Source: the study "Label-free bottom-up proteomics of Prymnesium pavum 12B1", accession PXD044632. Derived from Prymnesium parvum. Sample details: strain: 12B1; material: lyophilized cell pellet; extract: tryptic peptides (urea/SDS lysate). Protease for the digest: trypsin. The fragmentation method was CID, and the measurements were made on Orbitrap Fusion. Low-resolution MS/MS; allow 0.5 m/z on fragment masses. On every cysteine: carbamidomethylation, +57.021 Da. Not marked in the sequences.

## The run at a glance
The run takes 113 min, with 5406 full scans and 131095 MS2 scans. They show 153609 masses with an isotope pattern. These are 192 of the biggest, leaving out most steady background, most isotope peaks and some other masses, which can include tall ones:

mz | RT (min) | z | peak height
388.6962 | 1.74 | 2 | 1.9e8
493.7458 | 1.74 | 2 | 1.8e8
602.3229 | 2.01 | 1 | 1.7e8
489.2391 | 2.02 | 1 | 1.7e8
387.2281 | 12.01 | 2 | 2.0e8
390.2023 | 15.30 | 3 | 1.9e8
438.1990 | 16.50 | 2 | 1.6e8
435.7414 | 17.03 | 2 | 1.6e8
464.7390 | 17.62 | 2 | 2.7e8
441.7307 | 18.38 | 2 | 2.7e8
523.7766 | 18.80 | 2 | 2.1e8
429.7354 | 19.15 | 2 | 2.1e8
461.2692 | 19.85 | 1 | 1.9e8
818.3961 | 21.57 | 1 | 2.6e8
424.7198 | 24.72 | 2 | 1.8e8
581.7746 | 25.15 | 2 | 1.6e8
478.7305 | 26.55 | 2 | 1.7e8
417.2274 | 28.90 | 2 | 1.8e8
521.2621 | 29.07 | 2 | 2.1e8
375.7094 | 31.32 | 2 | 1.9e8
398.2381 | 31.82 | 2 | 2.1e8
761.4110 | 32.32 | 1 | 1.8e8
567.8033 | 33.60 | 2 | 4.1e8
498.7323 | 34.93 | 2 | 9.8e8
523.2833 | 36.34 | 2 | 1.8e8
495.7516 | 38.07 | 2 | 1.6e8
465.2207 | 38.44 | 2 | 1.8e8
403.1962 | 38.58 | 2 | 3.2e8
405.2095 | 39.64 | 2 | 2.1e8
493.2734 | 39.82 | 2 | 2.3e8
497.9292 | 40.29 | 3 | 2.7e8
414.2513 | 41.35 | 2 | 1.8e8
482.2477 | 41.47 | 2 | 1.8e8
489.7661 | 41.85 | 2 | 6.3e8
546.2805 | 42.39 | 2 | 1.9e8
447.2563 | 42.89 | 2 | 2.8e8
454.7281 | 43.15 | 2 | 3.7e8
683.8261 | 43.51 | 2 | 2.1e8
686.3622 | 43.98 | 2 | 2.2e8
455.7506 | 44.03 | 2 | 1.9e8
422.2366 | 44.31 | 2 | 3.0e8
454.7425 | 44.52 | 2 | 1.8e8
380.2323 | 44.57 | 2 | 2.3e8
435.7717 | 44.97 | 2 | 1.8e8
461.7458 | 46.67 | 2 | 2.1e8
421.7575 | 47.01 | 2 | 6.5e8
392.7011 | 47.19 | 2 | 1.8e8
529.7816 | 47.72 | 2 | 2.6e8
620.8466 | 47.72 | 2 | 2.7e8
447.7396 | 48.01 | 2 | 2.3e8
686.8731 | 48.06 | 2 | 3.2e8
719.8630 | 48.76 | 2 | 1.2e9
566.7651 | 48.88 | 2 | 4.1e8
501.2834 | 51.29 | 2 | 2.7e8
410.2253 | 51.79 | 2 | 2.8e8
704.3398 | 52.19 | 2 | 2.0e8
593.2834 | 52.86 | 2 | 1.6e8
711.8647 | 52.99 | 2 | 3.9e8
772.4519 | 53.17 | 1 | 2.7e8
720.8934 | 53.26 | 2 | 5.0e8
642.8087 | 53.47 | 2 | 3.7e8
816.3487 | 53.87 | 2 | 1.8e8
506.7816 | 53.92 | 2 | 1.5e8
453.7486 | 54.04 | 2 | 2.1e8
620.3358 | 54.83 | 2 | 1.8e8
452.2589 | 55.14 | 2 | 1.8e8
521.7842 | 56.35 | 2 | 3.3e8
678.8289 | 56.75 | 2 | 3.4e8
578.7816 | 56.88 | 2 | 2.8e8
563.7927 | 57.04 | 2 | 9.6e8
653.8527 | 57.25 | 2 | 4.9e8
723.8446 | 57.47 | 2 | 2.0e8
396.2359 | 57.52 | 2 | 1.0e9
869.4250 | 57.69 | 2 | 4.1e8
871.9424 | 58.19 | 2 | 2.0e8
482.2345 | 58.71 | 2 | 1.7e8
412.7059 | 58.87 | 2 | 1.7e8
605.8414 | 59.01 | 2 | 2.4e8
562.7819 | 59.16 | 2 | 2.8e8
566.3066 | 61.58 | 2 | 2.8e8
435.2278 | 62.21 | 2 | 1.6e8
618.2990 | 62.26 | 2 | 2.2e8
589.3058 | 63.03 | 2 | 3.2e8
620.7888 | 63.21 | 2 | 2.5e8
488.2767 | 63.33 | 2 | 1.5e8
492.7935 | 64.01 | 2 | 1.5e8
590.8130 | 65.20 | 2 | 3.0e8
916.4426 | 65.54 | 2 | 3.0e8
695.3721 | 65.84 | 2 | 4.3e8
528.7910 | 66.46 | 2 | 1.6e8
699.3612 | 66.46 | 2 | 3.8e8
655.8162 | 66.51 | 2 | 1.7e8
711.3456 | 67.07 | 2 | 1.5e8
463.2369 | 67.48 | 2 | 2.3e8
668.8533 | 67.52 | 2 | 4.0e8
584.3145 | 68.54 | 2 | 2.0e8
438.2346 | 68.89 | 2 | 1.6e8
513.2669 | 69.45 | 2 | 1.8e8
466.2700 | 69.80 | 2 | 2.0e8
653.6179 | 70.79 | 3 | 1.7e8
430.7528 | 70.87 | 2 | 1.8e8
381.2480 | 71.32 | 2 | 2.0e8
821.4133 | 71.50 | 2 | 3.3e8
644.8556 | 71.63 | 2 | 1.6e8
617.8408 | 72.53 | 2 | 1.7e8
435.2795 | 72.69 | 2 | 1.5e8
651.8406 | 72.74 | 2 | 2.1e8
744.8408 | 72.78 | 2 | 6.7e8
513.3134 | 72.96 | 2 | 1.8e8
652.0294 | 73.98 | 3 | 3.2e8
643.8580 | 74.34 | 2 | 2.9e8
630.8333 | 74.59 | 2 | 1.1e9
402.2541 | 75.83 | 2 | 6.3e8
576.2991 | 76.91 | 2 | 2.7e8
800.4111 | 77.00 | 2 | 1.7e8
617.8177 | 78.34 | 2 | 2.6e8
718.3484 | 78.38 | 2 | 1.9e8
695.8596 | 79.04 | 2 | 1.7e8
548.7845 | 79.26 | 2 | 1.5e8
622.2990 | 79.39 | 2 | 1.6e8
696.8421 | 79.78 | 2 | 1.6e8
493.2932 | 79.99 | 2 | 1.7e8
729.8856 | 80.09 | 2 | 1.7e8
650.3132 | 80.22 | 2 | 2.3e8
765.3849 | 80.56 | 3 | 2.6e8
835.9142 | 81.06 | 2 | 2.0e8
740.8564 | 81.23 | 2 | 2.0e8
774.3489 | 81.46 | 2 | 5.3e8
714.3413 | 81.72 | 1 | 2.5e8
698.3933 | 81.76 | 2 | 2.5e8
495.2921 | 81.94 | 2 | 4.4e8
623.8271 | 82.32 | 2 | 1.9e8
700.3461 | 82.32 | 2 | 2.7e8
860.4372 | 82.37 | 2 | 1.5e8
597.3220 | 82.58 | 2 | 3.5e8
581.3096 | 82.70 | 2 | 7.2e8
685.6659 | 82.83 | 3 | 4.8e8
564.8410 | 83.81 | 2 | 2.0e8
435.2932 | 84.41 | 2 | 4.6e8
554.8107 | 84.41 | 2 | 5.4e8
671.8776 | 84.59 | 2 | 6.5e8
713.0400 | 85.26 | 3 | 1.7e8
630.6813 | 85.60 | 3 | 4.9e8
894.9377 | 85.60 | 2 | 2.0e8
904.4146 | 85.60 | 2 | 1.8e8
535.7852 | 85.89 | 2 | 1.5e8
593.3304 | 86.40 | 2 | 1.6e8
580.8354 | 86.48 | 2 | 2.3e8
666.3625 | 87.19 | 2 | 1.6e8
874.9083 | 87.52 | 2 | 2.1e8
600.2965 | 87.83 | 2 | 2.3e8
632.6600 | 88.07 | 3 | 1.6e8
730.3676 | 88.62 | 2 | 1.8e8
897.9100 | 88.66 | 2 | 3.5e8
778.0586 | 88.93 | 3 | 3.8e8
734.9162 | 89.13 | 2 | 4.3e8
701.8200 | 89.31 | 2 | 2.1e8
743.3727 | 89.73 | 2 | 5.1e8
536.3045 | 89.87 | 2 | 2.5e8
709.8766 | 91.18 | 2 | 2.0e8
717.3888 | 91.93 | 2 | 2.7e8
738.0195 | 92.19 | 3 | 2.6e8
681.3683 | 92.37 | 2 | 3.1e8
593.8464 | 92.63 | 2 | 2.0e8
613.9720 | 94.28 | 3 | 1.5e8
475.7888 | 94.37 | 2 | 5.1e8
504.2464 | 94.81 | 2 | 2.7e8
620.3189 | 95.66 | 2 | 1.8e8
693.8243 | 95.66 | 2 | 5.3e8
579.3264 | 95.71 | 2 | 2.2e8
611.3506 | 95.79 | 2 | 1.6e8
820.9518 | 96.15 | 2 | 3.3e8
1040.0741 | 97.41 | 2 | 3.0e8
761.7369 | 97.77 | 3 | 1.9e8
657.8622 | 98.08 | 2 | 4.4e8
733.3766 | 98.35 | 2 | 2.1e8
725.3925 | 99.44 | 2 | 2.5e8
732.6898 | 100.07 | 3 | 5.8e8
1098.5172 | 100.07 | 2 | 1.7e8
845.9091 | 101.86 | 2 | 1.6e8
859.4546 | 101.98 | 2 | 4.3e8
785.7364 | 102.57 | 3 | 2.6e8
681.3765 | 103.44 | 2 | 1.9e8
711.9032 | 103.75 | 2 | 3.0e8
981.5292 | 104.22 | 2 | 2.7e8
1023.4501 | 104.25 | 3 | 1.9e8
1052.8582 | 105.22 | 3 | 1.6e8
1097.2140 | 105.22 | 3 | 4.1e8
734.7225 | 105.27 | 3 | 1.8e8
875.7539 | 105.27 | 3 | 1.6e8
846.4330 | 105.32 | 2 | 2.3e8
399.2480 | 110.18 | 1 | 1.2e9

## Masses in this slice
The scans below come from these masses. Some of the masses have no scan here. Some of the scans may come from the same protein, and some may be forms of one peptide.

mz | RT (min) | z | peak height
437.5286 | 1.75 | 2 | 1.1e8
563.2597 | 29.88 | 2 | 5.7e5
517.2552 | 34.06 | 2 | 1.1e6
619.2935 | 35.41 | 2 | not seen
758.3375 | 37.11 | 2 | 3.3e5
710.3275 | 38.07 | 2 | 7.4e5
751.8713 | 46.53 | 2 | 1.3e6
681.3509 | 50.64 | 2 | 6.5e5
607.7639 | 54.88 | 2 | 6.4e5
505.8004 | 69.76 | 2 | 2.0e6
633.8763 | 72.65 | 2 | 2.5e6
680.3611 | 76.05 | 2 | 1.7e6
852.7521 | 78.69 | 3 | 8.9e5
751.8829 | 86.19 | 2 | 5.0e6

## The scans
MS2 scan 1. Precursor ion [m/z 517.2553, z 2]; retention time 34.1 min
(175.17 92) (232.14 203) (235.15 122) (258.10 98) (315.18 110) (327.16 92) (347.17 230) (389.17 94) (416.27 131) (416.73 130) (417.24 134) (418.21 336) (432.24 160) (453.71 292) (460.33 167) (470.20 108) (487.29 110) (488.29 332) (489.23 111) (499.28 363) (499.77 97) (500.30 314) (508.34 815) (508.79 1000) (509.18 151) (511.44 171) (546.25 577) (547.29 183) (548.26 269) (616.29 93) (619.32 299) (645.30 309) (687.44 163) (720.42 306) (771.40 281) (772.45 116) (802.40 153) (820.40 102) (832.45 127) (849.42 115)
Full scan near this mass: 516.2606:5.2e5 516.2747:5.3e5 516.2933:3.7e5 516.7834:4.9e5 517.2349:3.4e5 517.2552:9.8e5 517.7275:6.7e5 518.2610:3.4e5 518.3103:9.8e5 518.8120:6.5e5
Identified fragments:
175.17  y1 +R
232.14  y2 +G
347.17  y3 +D
418.21  y4 +A
546.25  y5 +Q
645.30  y6 +V
432.24  y8²⁺ +SM
258.10  b3 +LGS
389.17  b4 +M
488.29  b5 +V
616.29  b6 +Q
687.44  b7 +A
802.40  b8 +D
470.20  b5-H2O
508.34  p-H2O²⁺
489.23  b5+i
547.29  y5+i
Sequences that fit:
1) LGSMVQADGR, 0.99
Source protein: PKZILLA-1 giant polyketide synthase (PKZILLA-1, A0AB34IYJ6)

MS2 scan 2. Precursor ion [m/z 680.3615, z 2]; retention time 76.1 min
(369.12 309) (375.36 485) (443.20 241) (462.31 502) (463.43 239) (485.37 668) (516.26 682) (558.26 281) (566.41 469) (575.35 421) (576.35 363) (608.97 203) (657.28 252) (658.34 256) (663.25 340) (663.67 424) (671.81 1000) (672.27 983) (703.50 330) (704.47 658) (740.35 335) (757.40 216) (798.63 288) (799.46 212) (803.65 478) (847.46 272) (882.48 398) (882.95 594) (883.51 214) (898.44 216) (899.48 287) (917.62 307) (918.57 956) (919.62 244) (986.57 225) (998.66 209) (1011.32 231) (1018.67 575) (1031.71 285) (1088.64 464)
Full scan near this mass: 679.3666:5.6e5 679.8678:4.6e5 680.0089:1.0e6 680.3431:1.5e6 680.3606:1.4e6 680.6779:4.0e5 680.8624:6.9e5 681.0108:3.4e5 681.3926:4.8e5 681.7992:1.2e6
Identified fragments:
375.36  y3 +SIR
462.31  y4 +S
575.35  y5 +L
703.50  y6 +Q
917.62  y8 +DV
443.20  b5
558.26  b6 +D
657.28  b7 +V
898.44  b9 +QL
899.48  y8-H2O
671.81  p-H2O²⁺
Sequences that fit:
1) SGQGLDVQLSSIR, 0.99
Source protein: PKZILLA-1 giant polyketide synthase (PKZILLA-1, A0AB34IYJ6)

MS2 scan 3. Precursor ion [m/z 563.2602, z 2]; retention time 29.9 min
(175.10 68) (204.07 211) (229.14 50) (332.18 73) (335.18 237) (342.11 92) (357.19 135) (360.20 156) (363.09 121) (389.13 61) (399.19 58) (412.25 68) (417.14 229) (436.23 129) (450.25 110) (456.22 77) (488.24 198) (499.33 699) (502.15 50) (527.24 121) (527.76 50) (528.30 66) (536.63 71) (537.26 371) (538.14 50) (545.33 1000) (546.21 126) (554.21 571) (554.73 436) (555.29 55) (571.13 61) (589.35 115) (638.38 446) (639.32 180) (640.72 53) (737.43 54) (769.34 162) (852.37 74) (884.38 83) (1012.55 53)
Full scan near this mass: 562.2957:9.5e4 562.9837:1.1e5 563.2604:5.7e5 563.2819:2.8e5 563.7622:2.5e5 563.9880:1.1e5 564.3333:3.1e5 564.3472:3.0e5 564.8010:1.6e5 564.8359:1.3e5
Identified fragments:
175.10  y1 +R
363.09  y3 +TS
450.25  y4 +S
537.26  y5 +S
638.38  y6 +T
769.34  y7 +M
884.38  y8 +D
1012.55  y10 +GA
357.19  b4
488.24  b5 +M
589.35  b6 +T
571.13  b6-H2O
554.21  p-H2O²⁺
538.14  y5+i
639.32  y6+i
Sequences that fit:
1) LGADMTSSTSR, 0.99
Source protein: PKZILLA-1 giant polyketide synthase (PKZILLA-1, A0AB34IYJ6)

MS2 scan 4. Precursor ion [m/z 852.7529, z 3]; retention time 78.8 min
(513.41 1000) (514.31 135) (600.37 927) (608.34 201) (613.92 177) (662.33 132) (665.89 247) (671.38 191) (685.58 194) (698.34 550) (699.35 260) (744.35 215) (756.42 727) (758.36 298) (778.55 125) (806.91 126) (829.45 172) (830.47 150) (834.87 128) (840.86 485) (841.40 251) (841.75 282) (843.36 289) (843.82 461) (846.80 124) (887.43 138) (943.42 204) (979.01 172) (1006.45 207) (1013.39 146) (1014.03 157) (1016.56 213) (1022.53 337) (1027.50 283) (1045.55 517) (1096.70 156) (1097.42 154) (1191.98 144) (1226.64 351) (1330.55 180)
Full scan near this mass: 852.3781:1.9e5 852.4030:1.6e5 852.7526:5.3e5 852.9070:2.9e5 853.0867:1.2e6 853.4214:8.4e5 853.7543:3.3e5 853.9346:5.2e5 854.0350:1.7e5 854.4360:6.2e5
Identified fragments:
513.41  y4
600.37  y5 +S
671.38  y6 +A
758.36  y7 +S
887.43  y8 +E
1016.56  y9 +E
1226.64  y11 +PI
613.92  y11²⁺
756.42  y14²⁺ +PST
806.91  y15²⁺ +T
744.35  b7
843.36  b8 +V
1045.55  b10 +TT
1330.55  b13 +PST
665.89  b13²⁺
943.42  b18²⁺
979.01  b19²⁺ +A
1022.53  b20²⁺ +S
1191.98  b23²⁺ +PLQ
1027.50  b10-H2O
846.80  p-H2O³⁺
514.31  y4+i
Sequences that fit:
1) STHAAEFVTTPSTPIEESASPLQR, 0.99
Source protein: PKZILLA-1 giant polyketide synthase (PKZILLA-1, A0AB34IYJ6)

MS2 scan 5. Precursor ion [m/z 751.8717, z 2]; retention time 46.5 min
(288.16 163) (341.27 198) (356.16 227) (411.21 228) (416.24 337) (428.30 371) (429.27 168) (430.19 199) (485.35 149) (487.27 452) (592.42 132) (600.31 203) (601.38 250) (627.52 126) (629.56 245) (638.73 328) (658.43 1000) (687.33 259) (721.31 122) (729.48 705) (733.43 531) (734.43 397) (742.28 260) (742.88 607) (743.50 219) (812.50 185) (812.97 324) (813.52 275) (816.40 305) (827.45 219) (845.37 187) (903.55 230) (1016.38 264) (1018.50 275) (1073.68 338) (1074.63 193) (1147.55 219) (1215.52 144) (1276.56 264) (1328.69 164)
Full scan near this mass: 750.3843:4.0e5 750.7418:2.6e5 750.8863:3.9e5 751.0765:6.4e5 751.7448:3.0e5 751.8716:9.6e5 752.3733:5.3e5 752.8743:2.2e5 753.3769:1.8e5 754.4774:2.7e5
Identified fragments:
288.16  y2 +LR
416.24  y3 +Q
487.27  y4 +A
601.38  y5 +N
658.43  y6 +G
729.48  y7 +A
816.40  y8 +S
903.55  y9 +S
1018.50  y10 +D
1147.55  y11 +E
1276.56  y12 +E
638.73  y12²⁺
356.16  b3 +LIE
485.35  b4 +E
600.31  b5 +D
687.33  b6 +S
845.37  b8 +SA
1016.38  b10 +GN
1215.52  b12 +AQ
1328.69  b13 +L
827.45  b8-H2O
742.88  p-H2O²⁺
Sequences that fit:
1) LIEEDSSAGNAQLR, 0.99
Source protein: PKZILLA-1 giant polyketide synthase (PKZILLA-1, A0AB34IYJ6)

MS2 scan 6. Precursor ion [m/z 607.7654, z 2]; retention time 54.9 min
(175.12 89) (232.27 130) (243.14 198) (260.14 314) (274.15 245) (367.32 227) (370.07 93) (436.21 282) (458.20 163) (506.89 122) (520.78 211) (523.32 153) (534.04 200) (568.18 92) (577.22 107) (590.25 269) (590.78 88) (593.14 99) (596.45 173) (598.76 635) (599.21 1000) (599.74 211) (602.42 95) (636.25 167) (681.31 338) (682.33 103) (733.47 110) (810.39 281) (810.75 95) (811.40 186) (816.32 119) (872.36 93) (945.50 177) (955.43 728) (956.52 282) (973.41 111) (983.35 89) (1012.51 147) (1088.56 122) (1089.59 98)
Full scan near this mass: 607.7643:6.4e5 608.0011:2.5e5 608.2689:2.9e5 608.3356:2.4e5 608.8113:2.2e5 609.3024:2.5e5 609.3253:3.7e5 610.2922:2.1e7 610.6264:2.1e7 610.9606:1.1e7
Identified fragments:
232.27  y2 +GR
436.21  y4 +GF
523.32  y5 +S
681.31  y7 +AS
810.39  y8 +E
1012.51  y10 +AM
506.89  y10²⁺
274.15  b3 +MAA
983.35  b10
577.22  a6
955.43  a10
175.12  y1 or a2
599.21  p-H2O²⁺
682.33  y7+i
Sequences that fit:
1) MAAMEASSGFGR, 0.99
Source protein: PKZILLA-1 giant polyketide synthase (PKZILLA-1, A0AB34IYJ6)

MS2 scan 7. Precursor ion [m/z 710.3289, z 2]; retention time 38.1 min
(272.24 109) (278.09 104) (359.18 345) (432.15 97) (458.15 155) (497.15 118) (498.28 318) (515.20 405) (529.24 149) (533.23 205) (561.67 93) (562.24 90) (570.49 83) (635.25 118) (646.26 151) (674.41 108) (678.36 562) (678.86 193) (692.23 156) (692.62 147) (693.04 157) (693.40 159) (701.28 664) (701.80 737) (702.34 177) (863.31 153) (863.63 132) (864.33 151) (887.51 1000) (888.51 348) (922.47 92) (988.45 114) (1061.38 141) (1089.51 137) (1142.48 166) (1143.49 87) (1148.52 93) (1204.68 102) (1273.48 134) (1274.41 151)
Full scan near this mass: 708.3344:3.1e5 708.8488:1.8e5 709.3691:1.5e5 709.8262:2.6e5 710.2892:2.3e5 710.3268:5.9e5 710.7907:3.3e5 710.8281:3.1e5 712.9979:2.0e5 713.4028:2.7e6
Identified fragments:
272.24  y2 +PR
359.18  y3 +S
529.24  y5 +GL
887.51  y8 +PTC
988.45  y9 +T
1089.51  y10 +T
1204.68  y11 +D
432.15  b4
533.23  b5 +T
1061.38  b10
1148.52  b11 +S
515.20  b5-H2O
863.31  a8
701.28  p-H2O²⁺
888.51  y8+i
Sequences that fit:
1) NTDTTPTCGLSPR, 0.99
Source protein: PKZILLA-1 giant polyketide synthase (PKZILLA-1, A0AB34IYJ6)

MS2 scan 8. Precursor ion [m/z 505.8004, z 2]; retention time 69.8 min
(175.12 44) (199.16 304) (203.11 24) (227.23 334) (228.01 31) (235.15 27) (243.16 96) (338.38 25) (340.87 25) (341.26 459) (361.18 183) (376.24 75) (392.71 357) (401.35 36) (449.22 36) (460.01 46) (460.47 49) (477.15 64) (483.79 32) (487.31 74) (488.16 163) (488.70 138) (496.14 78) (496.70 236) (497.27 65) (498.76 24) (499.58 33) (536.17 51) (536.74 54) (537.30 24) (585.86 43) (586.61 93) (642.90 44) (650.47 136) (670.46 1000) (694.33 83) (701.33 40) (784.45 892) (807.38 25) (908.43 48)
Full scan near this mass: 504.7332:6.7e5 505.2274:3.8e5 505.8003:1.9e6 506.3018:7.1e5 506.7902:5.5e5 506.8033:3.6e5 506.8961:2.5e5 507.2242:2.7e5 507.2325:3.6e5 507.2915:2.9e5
Identified fragments:
175.12  y1 +R
361.18  y3 +GE
670.46  y6 +PLV
784.45  y7 +N
392.71  y7²⁺
227.23  b2 +LL
341.26  b3 +N
650.47  b6 +PLV
199.16  a2
496.70  p-H2O²⁺
Sequences that fit:
1) LLNPLVGER, 0.99
Source protein: PKZILLA-1 giant polyketide synthase (PKZILLA-1, A0AB34IYJ6)

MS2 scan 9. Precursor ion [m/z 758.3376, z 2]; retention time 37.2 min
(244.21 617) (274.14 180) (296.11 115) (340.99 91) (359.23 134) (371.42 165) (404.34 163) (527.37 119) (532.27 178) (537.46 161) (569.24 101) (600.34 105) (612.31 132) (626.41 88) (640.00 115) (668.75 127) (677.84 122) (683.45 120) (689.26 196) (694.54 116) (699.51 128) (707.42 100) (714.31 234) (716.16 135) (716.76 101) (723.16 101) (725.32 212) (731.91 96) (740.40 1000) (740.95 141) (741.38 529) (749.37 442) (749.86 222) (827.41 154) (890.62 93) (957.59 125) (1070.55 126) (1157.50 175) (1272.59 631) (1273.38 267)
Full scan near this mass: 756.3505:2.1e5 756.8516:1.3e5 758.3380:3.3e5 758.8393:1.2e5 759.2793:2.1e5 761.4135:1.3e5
Identified fragments:
244.21  y2 +PK
359.23  y3 +D
569.24  y5 +PI
626.41  y6 +G
683.45  y7 +G
827.41  y9 +GS
1070.55  y11 +NE
689.26  b6
1157.50  b12
1272.59  b13 +D
532.27  a5
749.37  p-H2O²⁺
Sequences that fit:
1) AMDQNEGSGGPIDPK, 0.98
Source protein: PKZILLA-1 giant polyketide synthase (PKZILLA-1, A0AB34IYJ6)

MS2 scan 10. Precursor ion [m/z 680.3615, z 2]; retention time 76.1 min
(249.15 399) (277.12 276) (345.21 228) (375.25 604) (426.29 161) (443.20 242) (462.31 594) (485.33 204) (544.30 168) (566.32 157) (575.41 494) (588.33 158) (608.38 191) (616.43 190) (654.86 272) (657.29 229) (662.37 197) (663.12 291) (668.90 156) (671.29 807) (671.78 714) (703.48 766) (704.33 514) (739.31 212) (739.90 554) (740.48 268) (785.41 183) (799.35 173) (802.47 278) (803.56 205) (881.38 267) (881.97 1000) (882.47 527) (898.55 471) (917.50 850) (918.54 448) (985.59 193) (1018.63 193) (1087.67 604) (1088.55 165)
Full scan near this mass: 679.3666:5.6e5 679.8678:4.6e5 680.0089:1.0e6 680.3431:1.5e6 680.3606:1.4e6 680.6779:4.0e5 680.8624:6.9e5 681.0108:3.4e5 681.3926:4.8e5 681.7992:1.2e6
Same precursor as scan 2 and at about the same time. Recurring here: that scan's b5, b7, b9, y3, y4, y5, y6 and y8.
Identified fragments:
375.25  y3 +SIR
462.31  y4 +S
575.41  y5 +L
703.48  y6 +Q
802.47  y7 +V
917.50  y8 +D
1087.67  y10 +GL
544.30  y10²⁺
608.38  y11²⁺ +Q
443.20  b5
657.29  b7 +DV
785.41  b8 +Q
898.55  b9 +L
985.59  b10 +S
426.29  b5-NH3
881.38  b9-NH3
671.29  p-H2O²⁺
918.54  y8+i
1088.55  y10+i
Sequences that fit:
1) SGQGLDVQLSSIR, 0.99
Source protein: PKZILLA-1 giant polyketide synthase (PKZILLA-1, A0AB34IYJ6)

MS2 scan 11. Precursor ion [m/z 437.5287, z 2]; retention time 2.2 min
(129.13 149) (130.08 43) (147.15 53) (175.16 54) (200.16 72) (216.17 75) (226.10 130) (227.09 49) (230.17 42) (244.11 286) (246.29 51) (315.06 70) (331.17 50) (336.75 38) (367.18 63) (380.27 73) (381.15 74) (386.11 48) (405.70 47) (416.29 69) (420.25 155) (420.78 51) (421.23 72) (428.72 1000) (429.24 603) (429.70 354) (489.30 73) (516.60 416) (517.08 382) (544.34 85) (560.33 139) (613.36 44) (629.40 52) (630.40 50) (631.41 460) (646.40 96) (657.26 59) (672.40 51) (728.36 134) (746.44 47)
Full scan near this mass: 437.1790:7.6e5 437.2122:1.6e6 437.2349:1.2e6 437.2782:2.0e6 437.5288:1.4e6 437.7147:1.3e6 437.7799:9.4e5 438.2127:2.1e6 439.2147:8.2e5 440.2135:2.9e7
Identified fragments: no assignments
Sequences that fit: not identified

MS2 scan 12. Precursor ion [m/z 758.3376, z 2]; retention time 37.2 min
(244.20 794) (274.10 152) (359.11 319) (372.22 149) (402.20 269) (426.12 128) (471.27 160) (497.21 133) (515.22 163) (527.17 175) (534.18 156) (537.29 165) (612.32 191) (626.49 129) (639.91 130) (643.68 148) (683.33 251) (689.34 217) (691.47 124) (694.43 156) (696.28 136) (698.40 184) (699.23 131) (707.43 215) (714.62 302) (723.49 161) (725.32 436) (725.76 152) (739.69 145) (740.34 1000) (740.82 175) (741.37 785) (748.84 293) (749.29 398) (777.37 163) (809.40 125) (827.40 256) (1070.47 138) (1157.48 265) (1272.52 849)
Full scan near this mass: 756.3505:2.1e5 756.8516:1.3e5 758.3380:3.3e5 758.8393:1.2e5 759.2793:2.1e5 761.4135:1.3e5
Same precursor as scan 9 and at about the same time. The peaks in common include that scan's b12, b13, y2, y3, y6, y7, y9 and y11.
Identified fragments:
244.20  y2 +PK
359.11  y3 +D
626.49  y6 +GPI
683.33  y7 +G
827.40  y9 +GS
1070.47  y11 +NE
689.34  b6
1157.48  b12
1272.52  b13 +D
809.40  y9-H2O
749.29  p-H2O²⁺
Sequences that fit:
1) AMDQNEGSGGPIDPK, 0.90
Source protein: PKZILLA-1 giant polyketide synthase (PKZILLA-1, A0AB34IYJ6)

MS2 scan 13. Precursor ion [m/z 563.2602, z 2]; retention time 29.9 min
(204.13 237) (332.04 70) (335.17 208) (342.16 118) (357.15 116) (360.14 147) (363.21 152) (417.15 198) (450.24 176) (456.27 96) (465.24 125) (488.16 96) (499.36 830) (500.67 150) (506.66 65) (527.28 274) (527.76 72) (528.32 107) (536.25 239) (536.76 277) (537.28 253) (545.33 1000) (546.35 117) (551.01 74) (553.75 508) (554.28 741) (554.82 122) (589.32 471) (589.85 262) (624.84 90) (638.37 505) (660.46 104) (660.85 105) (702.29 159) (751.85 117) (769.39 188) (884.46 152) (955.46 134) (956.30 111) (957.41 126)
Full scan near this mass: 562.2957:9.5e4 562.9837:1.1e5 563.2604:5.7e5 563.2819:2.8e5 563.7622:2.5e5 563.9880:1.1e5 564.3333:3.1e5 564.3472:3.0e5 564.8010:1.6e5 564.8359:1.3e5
The same precursor as scan 3 and at about the same time. Shared peaks include scan 3's b5, b6, y3, y4, y5, y6, y7 and y8.
Identified fragments:
363.21  y3 +TSR
450.24  y4 +S
537.28  y5 +S
638.37  y6 +T
769.39  y7 +M
884.46  y8 +D
955.46  y9 +A
506.66  y10²⁺ +G
357.15  b4
488.16  b5 +M
589.32  b6 +T
554.28  p-H2O²⁺
Sequences that fit:
1) LGADMTSSTSR, 0.99
Source protein: PKZILLA-1 giant polyketide synthase (PKZILLA-1, A0AB34IYJ6)

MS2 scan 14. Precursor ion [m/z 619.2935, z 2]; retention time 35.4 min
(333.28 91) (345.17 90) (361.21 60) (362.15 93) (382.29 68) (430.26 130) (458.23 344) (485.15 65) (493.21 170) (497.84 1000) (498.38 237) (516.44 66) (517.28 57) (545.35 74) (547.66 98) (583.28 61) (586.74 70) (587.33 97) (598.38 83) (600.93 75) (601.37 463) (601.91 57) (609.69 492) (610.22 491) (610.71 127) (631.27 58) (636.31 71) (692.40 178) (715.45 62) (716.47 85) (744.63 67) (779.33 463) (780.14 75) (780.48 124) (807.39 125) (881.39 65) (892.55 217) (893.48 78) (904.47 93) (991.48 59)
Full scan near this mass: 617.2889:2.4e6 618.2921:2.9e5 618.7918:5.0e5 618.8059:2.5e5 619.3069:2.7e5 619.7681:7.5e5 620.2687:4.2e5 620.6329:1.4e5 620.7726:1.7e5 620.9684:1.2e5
Identified fragments:
333.28  y3 +SAR
493.21  y4 +C
692.40  y6 +AQ
779.33  y7 +S
892.55  y8 +L
547.66  y10²⁺ +AM
583.28  y11²⁺ +A
345.17  b4
458.23  b5 +L
545.35  b6 +S
904.47  b9 +AQC
991.48  b10 +S
598.38  b7-H2O
430.26  a5
609.69  p-H2O²⁺
780.14  y7+i
893.48  y8+i
Sequences that fit:
1) AAAMLSAQCSAR picked at isotope +1, 0.99
Source protein: PKZILLA-1 giant polyketide synthase (PKZILLA-1, A0AB34IYJ6)

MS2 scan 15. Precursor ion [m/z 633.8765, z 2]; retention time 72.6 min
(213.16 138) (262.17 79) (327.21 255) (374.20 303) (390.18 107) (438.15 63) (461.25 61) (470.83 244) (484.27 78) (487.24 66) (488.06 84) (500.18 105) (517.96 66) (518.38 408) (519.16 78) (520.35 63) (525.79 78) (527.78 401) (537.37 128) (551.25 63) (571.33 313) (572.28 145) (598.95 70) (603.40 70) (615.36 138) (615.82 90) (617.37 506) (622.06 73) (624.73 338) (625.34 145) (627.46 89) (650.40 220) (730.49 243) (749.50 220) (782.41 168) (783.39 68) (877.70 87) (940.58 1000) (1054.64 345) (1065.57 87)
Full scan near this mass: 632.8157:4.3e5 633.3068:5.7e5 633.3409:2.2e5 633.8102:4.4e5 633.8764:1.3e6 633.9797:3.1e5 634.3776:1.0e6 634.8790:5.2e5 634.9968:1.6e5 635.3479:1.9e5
Identified fragments:
262.17  y2 +SR
390.18  y3 +Q
518.38  y4 +Q
617.37  y5 +V
730.49  y6 +L
940.58  y8 +PL
470.83  y8²⁺
1054.64  y9 +N
527.78  y9²⁺
213.16  b2 +VL
327.21  b3 +N
537.37  b5 +PL
650.40  b6 +L
749.50  b7 +V
877.70  b8 +Q
624.73  p-H2O²⁺
Sequences that fit:
1) VLNPLLVQQSR, 0.99
Source protein: PKZILLA-1 giant polyketide synthase (PKZILLA-1, A0AB34IYJ6)

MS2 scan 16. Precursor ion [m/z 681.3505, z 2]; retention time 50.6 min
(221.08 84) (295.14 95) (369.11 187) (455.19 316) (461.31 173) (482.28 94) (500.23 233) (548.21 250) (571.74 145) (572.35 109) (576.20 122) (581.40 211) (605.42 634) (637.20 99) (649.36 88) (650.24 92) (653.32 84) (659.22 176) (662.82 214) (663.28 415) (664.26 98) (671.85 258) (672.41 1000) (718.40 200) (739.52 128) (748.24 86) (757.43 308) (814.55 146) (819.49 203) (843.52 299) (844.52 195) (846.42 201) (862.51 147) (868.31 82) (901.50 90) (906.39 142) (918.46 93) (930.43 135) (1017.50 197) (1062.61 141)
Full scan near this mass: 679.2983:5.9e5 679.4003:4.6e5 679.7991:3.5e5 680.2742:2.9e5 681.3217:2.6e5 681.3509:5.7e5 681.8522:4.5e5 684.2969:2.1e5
Identified fragments:
461.31  y4
548.21  y5 +S
605.42  y6 +G
718.40  y7 +L
846.42  y8 +Q
1062.61  y10 +SE
581.40  y11²⁺ +V
757.43  b7
814.55  b8 +G
901.50  b9 +S
369.11  b4-H2O
739.52  b7-H2O
672.41  p-H2O²⁺
Sequences that fit:
1) SIVSEQLGSGQTR, 0.99
Source protein: PKZILLA-1 giant polyketide synthase (PKZILLA-1, A0AB34IYJ6)

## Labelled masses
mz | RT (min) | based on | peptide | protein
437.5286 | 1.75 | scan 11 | unassigned | -
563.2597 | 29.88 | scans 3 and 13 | LGADMTSSTSR | PKZILLA-1
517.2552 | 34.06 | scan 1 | LGSMVQADGR | PKZILLA-1
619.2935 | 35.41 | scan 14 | AAAMLSAQCSAR picked at isotope +1 | PKZILLA-1
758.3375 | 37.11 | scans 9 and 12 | AMDQNEGSGGPIDPK | PKZILLA-1
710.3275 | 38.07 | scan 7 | NTDTTPTCGLSPR | PKZILLA-1
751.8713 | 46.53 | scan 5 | LIEEDSSAGNAQLR | PKZILLA-1
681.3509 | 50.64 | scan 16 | SIVSEQLGSGQTR | PKZILLA-1
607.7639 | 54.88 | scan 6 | MAAMEASSGFGR | PKZILLA-1
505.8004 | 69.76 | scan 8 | LLNPLVGER | PKZILLA-1
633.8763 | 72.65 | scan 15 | VLNPLLVQQSR | PKZILLA-1
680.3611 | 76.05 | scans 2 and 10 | SGQGLDVQLSSIR | PKZILLA-1
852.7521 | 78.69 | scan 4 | STHAAEFVTTPSTPIEESASPLQR | PKZILLA-1
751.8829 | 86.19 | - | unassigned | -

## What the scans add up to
- Scans 1, 2, 3, 4, 5, 6, 7, 8, 9, 10, 12, 13, 14, 15 and 16: 12 peptides of PKZILLA-1 giant polyketide synthase (PKZILLA-1, A0AB34IYJ6). These scans cover residues 4001-4012, 5532-5540, 8955-8964, 12182-12194, 17488-17500, 18158-18181, 21925-21939, 22141-22151, 28979-28990, 29003-29015, 29813-29823 and 30362-30375 of its 45212 residues.